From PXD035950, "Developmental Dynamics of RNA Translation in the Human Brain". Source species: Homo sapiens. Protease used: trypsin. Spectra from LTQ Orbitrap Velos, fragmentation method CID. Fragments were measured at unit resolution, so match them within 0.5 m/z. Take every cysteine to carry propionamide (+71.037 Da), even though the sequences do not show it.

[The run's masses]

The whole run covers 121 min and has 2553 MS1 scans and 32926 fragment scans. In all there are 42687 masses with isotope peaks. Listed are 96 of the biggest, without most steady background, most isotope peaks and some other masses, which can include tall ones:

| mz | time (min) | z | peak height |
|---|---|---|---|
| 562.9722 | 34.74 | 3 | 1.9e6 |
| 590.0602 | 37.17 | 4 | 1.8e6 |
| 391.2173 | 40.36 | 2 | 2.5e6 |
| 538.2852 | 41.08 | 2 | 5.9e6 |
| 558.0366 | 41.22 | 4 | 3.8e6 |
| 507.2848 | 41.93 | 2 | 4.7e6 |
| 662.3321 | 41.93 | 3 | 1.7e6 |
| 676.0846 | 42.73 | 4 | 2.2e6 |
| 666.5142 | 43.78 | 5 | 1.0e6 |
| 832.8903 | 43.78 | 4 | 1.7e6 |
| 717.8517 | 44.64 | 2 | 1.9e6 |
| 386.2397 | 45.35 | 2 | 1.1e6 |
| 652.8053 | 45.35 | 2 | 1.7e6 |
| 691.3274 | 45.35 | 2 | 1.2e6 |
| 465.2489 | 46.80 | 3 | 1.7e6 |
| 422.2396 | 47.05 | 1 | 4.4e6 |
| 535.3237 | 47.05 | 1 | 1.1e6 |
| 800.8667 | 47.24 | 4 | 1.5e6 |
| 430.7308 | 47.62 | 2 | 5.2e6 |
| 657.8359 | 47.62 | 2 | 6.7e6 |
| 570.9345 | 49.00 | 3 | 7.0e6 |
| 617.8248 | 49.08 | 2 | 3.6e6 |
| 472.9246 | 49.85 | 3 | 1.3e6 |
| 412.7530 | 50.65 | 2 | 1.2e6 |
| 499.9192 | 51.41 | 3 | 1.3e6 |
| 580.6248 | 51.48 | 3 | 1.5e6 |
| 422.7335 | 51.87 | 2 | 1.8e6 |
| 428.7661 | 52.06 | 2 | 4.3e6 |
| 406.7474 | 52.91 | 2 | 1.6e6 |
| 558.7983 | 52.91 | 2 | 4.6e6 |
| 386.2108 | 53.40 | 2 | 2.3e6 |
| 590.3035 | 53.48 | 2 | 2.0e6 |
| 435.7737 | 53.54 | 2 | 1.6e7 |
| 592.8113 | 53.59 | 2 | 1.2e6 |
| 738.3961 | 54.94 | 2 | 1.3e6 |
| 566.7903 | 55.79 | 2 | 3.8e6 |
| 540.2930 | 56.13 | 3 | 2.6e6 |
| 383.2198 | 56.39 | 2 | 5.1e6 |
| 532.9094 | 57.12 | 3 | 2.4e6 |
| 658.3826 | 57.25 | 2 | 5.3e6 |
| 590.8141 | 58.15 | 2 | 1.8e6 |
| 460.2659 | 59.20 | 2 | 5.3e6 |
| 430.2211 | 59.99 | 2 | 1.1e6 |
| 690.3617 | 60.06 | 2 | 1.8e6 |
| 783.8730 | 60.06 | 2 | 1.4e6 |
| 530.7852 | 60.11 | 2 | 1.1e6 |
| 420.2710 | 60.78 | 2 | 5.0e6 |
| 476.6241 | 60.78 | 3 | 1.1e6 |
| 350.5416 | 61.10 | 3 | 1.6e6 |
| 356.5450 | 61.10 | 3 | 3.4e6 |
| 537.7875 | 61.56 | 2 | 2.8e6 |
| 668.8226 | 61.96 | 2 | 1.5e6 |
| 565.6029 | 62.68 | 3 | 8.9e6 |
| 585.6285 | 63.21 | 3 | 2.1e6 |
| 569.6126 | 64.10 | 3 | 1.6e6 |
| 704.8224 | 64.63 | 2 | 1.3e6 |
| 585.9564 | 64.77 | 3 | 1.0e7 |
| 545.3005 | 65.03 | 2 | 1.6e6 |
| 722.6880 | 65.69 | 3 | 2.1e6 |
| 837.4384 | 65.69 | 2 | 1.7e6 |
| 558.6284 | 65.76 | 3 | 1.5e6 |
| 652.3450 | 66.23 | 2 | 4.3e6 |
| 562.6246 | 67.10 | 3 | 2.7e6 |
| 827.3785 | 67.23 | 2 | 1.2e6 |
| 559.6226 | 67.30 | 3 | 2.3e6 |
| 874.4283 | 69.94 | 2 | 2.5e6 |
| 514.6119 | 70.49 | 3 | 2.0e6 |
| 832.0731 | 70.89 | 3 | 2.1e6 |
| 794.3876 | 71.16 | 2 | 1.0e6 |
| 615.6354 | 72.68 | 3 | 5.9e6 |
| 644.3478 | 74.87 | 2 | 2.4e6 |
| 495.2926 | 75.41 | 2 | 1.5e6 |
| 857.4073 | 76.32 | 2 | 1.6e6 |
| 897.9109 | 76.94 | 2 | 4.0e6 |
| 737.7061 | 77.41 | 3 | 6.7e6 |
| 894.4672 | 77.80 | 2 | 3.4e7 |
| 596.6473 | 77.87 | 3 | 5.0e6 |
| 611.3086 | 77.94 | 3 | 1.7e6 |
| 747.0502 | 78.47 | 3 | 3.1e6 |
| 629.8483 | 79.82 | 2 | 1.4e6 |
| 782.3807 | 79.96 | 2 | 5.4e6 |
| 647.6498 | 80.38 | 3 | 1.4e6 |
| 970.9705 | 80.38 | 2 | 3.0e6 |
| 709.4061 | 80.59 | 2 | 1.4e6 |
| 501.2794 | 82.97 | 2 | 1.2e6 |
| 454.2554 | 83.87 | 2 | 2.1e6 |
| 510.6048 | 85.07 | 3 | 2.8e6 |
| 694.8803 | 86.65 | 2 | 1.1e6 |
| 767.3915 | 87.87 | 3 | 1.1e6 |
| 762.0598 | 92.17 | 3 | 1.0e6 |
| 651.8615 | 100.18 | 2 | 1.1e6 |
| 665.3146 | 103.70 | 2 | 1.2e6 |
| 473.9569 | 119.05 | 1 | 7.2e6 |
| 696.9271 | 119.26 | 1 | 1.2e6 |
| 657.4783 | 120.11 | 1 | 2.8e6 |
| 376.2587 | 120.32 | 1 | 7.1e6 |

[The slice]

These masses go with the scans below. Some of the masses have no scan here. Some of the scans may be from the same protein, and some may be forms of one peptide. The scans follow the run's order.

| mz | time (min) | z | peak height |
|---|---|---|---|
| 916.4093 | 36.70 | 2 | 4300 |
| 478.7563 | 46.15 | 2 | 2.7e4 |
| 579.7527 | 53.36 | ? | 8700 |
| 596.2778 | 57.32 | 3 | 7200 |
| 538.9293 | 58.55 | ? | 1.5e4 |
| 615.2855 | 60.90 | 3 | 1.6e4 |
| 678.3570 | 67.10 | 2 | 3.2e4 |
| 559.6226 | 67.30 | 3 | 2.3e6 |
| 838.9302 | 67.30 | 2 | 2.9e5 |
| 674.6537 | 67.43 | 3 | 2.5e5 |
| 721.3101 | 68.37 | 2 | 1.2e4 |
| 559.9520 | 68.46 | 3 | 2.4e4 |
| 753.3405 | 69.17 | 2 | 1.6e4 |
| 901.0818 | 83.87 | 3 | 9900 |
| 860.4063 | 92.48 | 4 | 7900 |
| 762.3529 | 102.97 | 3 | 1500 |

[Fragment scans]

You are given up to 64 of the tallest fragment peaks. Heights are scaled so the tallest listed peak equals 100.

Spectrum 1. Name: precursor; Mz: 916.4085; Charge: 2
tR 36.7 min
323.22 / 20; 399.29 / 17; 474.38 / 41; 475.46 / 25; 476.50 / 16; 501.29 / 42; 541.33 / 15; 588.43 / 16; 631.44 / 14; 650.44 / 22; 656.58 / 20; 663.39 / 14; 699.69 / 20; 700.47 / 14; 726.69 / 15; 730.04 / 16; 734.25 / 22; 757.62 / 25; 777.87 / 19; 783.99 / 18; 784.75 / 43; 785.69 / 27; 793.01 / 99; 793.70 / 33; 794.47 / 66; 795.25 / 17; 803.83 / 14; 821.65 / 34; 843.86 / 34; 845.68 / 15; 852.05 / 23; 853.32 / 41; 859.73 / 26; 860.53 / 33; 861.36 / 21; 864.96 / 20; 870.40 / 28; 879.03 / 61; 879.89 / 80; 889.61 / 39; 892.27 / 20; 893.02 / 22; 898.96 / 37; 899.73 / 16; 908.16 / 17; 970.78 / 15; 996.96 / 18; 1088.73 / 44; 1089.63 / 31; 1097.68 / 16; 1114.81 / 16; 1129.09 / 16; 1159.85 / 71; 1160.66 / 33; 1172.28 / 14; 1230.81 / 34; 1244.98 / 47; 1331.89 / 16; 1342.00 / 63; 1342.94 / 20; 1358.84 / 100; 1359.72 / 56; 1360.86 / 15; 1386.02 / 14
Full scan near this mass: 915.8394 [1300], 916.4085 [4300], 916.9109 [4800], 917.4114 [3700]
Putative IDs:
1) MIGQATAADQEKNPEGDG (99%)
Source protein: Protein AF1q (MLLT11, Q13015)
Labelled peaks: y5 at 474.38, b5 at 501.29, y6 at 588.43, b7-NH3 at 656.58, b8-H2O at 726.69, y16^2 at 794.47, b16^2 at 821.65, y8 at 845.68, b9 at 859.73, b10-NH3 at 970.78, y10 at 1088.73, y10 isotope at 1089.63, y11 at 1159.85, y11 isotope at 1160.66, y12 at 1230.81, b12 at 1244.98, y13 at 1331.89, b13 at 1358.84, b13 isotope at 1359.72

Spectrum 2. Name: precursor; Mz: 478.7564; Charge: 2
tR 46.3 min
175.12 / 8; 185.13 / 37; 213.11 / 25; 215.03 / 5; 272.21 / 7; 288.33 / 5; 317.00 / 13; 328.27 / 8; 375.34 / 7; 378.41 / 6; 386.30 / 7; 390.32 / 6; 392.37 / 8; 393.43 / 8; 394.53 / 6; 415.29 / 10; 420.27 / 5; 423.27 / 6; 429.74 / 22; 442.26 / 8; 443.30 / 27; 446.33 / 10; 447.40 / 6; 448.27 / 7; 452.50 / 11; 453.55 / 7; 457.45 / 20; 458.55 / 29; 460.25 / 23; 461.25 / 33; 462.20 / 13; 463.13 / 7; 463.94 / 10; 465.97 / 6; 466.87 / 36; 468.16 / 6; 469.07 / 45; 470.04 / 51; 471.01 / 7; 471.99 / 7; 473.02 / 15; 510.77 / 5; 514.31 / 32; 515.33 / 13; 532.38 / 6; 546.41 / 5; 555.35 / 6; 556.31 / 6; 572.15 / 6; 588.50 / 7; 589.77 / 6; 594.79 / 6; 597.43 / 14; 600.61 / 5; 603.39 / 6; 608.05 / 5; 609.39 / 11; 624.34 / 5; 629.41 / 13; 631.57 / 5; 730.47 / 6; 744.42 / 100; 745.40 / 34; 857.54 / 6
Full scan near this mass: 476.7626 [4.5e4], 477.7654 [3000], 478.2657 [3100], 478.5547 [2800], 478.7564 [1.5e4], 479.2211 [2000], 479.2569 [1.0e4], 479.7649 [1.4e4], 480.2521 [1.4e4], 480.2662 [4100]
Putative IDs:
1) VLDDPELR (99%)
Source protein: Glutaredoxin-related protein 5, mitochondrial (GLRX5, Q86SX6)
Labelled peaks: y1 at 175.12, a2 at 185.13, b2 at 213.11, y2 at 288.33, b3 at 328.27, a4 at 415.29, b4 at 443.30, p-H2O^2 at 470.04, y4 at 514.31, y4 isotope at 515.33, y5 at 629.41, y6 at 744.42, y6 isotope at 745.40, y7 at 857.54

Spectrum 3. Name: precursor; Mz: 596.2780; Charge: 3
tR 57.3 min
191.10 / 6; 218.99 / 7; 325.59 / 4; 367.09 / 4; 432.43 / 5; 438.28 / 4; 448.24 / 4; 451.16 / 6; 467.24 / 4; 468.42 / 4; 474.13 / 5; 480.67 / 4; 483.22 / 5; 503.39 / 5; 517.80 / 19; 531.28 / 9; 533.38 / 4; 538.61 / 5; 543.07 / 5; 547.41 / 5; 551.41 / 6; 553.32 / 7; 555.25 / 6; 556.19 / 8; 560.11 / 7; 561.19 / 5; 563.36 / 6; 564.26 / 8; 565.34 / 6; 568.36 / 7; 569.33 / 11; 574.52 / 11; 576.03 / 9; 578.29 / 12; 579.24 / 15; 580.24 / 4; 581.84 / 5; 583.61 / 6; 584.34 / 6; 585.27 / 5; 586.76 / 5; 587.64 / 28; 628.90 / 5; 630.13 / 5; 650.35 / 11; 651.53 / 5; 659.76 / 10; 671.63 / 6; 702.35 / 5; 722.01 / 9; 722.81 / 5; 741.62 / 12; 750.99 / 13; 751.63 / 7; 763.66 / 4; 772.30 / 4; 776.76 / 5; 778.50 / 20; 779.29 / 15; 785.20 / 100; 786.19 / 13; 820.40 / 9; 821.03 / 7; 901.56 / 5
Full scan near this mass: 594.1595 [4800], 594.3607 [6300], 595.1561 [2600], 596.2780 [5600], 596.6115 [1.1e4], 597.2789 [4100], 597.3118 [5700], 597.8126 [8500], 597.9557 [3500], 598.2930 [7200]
Putative IDs:
1) FASYGAHGAQFPDAYGK (99%)
Source protein: Transmembrane protein 256 (TMEM256, Q8N2U0)
Labelled peaks: a2 at 191.10, y3 at 367.09, y4 at 438.28, y5 at 553.32, b11^2 or a6 at 569.33, b6-H2O at 579.24, b6-H2O isotope at 580.24, y6 at 650.35, y6 isotope at 651.53, y13^2 at 659.76, y14^2 at 741.62, y15^2 at 785.20, y16^2 at 820.40

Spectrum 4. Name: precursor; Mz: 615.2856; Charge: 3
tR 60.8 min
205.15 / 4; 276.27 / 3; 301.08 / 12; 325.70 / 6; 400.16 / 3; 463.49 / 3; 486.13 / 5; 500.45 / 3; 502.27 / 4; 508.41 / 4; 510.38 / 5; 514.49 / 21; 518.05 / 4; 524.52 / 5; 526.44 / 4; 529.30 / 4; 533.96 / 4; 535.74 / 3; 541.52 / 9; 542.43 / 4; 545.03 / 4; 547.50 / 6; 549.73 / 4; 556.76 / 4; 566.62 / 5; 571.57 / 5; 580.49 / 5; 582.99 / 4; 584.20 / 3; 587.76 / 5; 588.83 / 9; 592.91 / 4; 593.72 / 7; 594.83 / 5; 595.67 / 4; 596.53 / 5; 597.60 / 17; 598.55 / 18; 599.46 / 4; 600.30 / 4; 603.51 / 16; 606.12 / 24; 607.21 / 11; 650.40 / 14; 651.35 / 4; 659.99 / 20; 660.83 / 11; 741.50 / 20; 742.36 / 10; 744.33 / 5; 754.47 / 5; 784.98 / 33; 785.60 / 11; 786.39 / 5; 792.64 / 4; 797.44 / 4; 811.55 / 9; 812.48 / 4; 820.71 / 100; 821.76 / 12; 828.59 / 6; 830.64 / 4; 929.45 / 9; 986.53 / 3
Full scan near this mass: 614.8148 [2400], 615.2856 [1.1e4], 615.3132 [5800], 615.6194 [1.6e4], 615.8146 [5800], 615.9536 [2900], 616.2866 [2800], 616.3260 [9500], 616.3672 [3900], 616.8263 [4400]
Compared with scan 3, this peptide measures about 57.02 Da heavier. The peaks in common include that scan's y6, y13^2, y14^2 and y15^2.
Putative IDs:
1) GFASYGAHGAQFPDAYGK (99%)
Source protein: Transmembrane protein 256 (TMEM256, Q8N2U0)
Labelled peaks: b2 at 205.15, b3 at 276.27, b12-H2O^2 at 588.83, b12^2 at 597.60, y6 at 650.40, y6 isotope at 651.35, y13^2 at 659.99, y14^2 at 741.50, y15^2 at 784.98, y7 at 797.44, y16-H2O^2 at 811.55, y16^2 or b16^2 at 820.71

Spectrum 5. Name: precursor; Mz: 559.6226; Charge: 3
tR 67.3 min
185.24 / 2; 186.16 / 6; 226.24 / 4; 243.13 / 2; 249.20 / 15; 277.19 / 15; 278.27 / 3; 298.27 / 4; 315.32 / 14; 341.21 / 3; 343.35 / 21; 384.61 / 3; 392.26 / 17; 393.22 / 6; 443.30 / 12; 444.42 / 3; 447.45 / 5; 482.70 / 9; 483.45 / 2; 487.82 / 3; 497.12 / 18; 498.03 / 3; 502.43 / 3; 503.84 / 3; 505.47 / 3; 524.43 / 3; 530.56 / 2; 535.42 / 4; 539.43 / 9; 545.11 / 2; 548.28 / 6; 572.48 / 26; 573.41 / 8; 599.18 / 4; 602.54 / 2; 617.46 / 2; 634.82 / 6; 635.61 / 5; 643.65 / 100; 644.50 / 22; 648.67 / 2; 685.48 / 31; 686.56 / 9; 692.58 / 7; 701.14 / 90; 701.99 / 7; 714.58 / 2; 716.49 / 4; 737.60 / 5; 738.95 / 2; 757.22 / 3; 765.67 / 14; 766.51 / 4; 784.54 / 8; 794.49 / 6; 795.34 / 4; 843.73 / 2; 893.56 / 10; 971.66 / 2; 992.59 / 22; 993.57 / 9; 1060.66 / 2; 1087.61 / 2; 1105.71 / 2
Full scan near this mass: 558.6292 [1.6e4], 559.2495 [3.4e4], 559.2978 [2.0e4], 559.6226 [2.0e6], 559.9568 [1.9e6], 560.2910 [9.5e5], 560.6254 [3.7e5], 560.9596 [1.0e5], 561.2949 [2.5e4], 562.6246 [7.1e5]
Putative IDs:
1) FEDPKFEVIEKPQA (99%)
Source protein: ATP synthase peripheral stalk subunit F6, mitochondrial (ATP5PF, P18859)
Labelled peaks: a2 at 249.20, b2 at 277.19, y3-NH3 at 298.27, y3 at 315.32, y6^2 at 343.35, b3 at 392.26, b3 isotope at 393.22, y4 at 443.30, y4 isotope at 444.42, b7^2 at 447.45, b8^2 at 497.12, y5 at 572.48, y5 isotope at 573.41, b5 at 617.46, y11^2 at 643.65, y6 at 685.48, y6 isotope at 686.56, y12^2 at 701.14, y13^2 at 765.67, y7 at 784.54, b13^2 at 794.49, b7 at 893.56, b8 at 992.59, b8 isotope at 993.57, y9 at 1060.66, b9-H2O at 1087.61, b9 at 1105.71

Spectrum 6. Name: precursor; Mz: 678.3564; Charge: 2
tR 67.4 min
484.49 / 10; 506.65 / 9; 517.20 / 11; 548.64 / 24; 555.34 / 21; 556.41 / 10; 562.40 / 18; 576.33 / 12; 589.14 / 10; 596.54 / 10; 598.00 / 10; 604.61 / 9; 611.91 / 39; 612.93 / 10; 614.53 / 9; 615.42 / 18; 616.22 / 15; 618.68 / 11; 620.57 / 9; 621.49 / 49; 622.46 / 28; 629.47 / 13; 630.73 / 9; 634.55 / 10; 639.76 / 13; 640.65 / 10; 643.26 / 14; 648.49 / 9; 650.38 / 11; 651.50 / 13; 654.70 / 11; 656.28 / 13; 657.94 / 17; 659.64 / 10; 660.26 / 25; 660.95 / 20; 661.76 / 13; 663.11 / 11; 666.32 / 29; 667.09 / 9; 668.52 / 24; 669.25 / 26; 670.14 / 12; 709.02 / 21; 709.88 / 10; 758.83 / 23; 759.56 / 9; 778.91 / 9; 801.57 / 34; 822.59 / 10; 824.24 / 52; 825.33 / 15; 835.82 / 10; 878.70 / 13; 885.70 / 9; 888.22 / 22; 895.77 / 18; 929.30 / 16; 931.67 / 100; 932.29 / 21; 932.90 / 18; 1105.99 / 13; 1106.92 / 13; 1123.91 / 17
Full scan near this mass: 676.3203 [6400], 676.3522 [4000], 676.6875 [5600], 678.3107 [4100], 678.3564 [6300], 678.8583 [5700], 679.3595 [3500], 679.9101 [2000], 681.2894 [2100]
Putative IDs:
1) ELALQPKDDIVD (95%)
Source protein: Glycine--tRNA ligase (GARS1, P41250)
Labelled peaks: b5 at 555.34, b5 isotope at 556.41, y5 at 576.33, b11^2 at 611.91, b6-H2O at 634.55, y7 at 801.57, b8 at 895.77

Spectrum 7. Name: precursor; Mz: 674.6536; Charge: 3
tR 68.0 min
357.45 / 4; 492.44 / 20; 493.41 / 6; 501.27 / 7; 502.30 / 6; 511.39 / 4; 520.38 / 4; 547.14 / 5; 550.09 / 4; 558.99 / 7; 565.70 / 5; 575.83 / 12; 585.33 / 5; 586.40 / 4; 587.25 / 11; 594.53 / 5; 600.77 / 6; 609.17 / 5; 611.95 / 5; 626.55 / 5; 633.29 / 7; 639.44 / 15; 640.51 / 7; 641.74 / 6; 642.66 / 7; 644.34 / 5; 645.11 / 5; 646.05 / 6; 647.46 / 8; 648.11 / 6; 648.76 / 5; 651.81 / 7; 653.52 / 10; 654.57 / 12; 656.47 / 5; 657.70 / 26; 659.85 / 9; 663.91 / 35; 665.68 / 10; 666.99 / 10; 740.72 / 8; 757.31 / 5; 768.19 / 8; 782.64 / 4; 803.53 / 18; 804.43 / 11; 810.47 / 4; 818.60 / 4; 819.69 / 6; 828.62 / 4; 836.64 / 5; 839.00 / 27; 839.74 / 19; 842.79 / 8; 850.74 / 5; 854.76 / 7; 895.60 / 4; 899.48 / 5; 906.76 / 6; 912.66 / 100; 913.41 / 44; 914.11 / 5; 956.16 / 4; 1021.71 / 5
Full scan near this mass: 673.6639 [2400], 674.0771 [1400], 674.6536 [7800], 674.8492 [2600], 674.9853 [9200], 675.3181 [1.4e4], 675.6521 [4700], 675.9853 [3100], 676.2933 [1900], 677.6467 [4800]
Putative IDs:
1) LKQM[Oxidation]FGNADM[Oxidation]NTFPTFK (99%)
Source protein: ATP synthase peripheral stalk subunit F6, mitochondrial (ATP5PF, P18859)
Labelled peaks: y4 at 492.44, y4 isotope at 493.41, y9^2 at 558.99, b10-H2O^2 at 575.83, y10^2 at 594.53, y5 at 639.44, y5 isotope at 640.51, b9 at 1021.71

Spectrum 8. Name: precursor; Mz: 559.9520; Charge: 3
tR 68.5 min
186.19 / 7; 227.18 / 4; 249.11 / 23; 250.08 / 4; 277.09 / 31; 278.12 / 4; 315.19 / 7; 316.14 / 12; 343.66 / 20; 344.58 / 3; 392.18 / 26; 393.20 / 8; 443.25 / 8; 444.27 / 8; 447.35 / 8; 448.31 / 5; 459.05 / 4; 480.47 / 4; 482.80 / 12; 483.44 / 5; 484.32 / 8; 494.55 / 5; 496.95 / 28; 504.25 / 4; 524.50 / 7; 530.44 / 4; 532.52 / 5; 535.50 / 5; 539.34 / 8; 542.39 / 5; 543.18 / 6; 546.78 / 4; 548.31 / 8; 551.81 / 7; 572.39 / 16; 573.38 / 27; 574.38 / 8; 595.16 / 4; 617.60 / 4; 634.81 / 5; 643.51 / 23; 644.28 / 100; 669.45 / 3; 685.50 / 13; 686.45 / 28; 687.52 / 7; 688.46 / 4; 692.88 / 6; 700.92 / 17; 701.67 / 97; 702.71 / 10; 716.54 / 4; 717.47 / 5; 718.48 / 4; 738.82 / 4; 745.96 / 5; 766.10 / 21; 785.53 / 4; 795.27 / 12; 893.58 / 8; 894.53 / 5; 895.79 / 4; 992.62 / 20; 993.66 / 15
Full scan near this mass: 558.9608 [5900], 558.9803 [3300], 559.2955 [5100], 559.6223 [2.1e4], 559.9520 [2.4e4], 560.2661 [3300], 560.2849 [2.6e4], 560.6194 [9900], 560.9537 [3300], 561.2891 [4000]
Compared with scan 5, the neutral mass is about 0.99 Da heavier. The peaks in common include that scan's b2, b3, b7, b7^2, b8, b8^2, y6^2 and y13^2.
Putative IDs:
1) FEDPKFEVIEKPQ[Deamidated]A (90%)
Source protein: ATP synthase peripheral stalk subunit F6, mitochondrial (ATP5PF, P18859)
Labelled peaks: a2 at 249.11, b2 at 277.09, y3 at 316.14, y6^2 at 343.66, b3 at 392.18, y4 at 444.27, b7^2 at 447.35, b8^2 at 496.95, y5 at 573.38, y5 isotope at 574.38, y11^2 at 644.28, y6 at 686.45, y6 isotope at 687.52, y12^2 at 701.67, y13^2 at 766.10, y7 at 785.53, b13^2 at 795.27, b7 at 893.58, b7 isotope at 894.53, b8 at 992.62, b8 isotope at 993.66

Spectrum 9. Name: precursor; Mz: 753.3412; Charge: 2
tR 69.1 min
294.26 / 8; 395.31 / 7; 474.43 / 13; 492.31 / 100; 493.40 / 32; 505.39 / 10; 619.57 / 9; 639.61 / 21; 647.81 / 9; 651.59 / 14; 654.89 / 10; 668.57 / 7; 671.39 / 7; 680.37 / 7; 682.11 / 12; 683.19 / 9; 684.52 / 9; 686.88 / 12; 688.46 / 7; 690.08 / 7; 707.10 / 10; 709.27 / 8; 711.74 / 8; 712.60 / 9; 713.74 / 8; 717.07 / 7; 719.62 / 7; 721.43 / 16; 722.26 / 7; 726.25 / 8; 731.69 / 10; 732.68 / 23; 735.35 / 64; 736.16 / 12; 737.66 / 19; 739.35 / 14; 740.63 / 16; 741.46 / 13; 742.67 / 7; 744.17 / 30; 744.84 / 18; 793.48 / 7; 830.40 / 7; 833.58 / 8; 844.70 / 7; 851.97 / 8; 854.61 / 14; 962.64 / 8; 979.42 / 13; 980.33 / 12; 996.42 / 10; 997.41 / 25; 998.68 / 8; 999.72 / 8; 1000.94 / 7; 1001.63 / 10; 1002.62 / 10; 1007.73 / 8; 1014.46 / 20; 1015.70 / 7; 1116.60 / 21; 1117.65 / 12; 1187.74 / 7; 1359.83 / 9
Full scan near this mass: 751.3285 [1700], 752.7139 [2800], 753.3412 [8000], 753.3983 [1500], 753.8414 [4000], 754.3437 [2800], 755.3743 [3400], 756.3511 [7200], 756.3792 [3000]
Relative to scan 7, the neutral mass is about 516.27 Da lighter. Recurring here: scan 7's y4 and y5. Moved by the same mass: scan 7's b9 to 505.39 (b5 here).
Putative IDs:
1) FGNADM[Oxidation]NTFPTFK (99%)
Source protein: ATP synthase peripheral stalk subunit F6, mitochondrial (ATP5PF, P18859)
Labelled peaks: y2 at 294.26, y3 at 395.31, y4-H2O at 474.43, y4 at 492.31, y4 isotope at 493.40, b5 at 505.39, y5 at 639.61, y11^2 at 651.59, y6 at 740.63, p-H2O^2 at 744.17, y7 at 854.61, b9-H2O at 996.42, b9-NH3 at 997.41, y8 at 1001.63, b9 at 1014.46, y9 at 1116.60, y9 isotope at 1117.65, y10 at 1187.74, b12 at 1359.83

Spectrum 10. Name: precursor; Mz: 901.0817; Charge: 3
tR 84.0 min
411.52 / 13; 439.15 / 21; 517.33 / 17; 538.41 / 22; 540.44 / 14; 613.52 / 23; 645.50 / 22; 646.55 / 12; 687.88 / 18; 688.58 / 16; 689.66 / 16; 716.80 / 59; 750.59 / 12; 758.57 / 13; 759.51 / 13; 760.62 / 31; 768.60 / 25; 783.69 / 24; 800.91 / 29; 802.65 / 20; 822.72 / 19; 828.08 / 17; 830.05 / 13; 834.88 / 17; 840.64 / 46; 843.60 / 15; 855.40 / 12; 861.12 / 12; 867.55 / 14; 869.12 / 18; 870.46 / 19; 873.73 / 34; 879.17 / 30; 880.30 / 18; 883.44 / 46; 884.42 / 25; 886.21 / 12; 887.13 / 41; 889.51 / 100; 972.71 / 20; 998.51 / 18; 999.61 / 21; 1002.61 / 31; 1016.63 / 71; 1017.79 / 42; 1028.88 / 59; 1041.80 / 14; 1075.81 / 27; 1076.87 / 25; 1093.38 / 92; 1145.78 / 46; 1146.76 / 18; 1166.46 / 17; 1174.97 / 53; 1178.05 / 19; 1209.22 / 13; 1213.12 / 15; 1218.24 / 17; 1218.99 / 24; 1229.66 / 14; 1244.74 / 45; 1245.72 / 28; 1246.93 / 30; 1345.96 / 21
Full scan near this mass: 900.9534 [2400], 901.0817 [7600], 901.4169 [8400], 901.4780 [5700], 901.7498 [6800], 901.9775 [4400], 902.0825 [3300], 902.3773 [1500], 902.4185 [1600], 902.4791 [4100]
Putative IDs:
1) M[Oxidation]IGQATAADQEKNPEGDGLLEYSTF (85%)
Source protein: Protein AF1q (MLLT11, Q13015)
Labelled peaks: y4 or b5 at 517.33, b13^2 at 687.88, b15^2 at 800.91, b17^2 at 887.13, b20^2 at 1028.88, y20^2 or b21^2 at 1093.38, b22^2 at 1174.97, b23-H2O^2 at 1209.22, b23^2 at 1218.24

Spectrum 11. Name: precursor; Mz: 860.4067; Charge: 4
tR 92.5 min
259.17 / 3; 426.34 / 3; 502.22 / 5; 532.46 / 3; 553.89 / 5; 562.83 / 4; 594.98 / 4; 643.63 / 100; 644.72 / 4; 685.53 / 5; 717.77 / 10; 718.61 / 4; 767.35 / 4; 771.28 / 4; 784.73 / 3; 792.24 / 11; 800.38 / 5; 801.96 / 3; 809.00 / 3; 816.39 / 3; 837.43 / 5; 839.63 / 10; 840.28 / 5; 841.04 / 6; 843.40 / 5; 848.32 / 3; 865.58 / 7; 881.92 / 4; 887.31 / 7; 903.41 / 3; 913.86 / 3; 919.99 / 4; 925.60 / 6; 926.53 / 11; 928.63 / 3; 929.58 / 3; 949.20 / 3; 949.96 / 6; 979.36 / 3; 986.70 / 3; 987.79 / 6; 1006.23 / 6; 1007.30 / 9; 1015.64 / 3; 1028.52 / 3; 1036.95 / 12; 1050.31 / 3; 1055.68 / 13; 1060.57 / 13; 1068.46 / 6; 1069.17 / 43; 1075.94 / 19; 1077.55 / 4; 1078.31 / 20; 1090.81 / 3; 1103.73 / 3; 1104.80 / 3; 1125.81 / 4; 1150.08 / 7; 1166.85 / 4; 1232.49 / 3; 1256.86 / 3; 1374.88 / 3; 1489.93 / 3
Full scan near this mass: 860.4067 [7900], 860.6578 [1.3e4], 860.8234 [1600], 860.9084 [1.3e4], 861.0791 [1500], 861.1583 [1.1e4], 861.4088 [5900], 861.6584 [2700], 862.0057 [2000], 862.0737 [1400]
Relative to scan 5, this peptide measures about 1761.75 Da heavier. The peaks in common include scan 5's y6, y9 and y11^2.
Putative IDs:
1) QM[Oxidation]FGNADM[Oxidation]NTFPTFKFEDPKFEVIEKPQA (99%)
Source protein: ATP synthase peripheral stalk subunit F6, mitochondrial (ATP5PF, P18859)
Labelled peaks: b2-NH3 at 259.17, y10^2 at 594.98, y11^2 at 643.63, y6 at 685.53, y18^3 at 717.77, b15^2 at 881.92, y9 at 1060.57, y18^2 at 1075.94, b18^2 at 1077.55, y21^2 at 1256.86

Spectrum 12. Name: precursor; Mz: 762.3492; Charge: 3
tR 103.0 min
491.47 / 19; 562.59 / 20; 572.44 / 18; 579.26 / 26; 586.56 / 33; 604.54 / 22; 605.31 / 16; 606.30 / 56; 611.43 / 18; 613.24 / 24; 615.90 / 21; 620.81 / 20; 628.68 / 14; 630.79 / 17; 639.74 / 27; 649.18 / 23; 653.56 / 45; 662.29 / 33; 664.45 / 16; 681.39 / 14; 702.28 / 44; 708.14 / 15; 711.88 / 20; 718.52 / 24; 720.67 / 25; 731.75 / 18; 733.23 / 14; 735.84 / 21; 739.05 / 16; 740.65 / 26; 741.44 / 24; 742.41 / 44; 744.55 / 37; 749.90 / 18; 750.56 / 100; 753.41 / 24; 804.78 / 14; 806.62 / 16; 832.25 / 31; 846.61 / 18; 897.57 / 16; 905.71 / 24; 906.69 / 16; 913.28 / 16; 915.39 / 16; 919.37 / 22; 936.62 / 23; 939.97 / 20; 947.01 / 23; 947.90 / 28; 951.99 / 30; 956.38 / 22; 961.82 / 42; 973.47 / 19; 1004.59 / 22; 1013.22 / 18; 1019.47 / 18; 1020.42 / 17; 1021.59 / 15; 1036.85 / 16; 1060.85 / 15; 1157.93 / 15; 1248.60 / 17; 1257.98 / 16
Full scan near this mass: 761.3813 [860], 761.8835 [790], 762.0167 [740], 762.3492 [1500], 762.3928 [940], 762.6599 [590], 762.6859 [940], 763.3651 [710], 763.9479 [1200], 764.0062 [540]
Putative IDs:
1) YLDGM[Oxidation]DSDFTSMTSLLTGSVK at M+1 (90%)
2) YLDGMDSDFTSM[Oxidation]TSLLTGSVK at M+1 (5%)
Source protein: BET1-like protein (BET1L, Q9NYM9)
Labelled peaks (best match): y5 at 491.47, y11^2 at 562.59, y6 or y12-NH3^2 at 604.54, b16^2 at 897.57, y9 at 905.71, y9 isotope at 906.69, b8 at 913.28, y18^2 at 947.01, b17^2 at 947.90, y19^2 at 1004.59, b11 at 1248.60

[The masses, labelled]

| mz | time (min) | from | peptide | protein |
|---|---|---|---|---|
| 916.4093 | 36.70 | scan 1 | MIGQATAADQEKNPEGDG | MLLT11 |
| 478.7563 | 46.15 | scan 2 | VLDDPELR | GLRX5 |
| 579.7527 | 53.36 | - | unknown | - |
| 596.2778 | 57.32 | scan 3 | FASYGAHGAQFPDAYGK | TMEM256 |
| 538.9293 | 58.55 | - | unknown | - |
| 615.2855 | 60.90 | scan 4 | GFASYGAHGAQFPDAYGK | TMEM256 |
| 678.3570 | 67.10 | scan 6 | ELALQPKDDIVD | GARS1 |
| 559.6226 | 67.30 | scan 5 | FEDPKFEVIEKPQA | ATP5PF |
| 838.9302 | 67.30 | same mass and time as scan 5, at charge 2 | FEDPKFEVIEKPQA | ATP5PF |
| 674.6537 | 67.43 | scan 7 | LKQM[Oxidation]FGNADM[Oxidation]NTFPTFK | ATP5PF |
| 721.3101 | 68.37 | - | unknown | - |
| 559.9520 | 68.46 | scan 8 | FEDPKFEVIEKPQ[Deamidated]A | ATP5PF |
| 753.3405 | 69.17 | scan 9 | FGNADM[Oxidation]NTFPTFK | ATP5PF |
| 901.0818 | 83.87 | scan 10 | M[Oxidation]IGQATAADQEKNPEGDGLLEYSTF | MLLT11 |
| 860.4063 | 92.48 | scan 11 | QM[Oxidation]FGNADM[Oxidation]NTFPTFKFEDPKFEVIEKPQA | ATP5PF |
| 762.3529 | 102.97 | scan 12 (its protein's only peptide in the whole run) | YLDGM[Oxidation]DSDFTSMTSLLTGSVK at M+1 (site uncertain) | BET1L (rests on one peptide) |

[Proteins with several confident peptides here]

- Scans 1 and 10: 2 peptides of Protein AF1q (MLLT11, Q13015). These scans cover residues 48-72 of its 90 residues.
- Scans 3 and 4: 2 peptides of Transmembrane protein 256 (TMEM256, Q8N2U0). These scans cover residues 21-38 of its 113 residues.
- Scans 5, 7, 8, 9 and 11: 4 peptides of ATP synthase peripheral stalk subunit F6, mitochondrial (ATP5PF, P18859). These scans cover residues 78-108 of its 108 residues.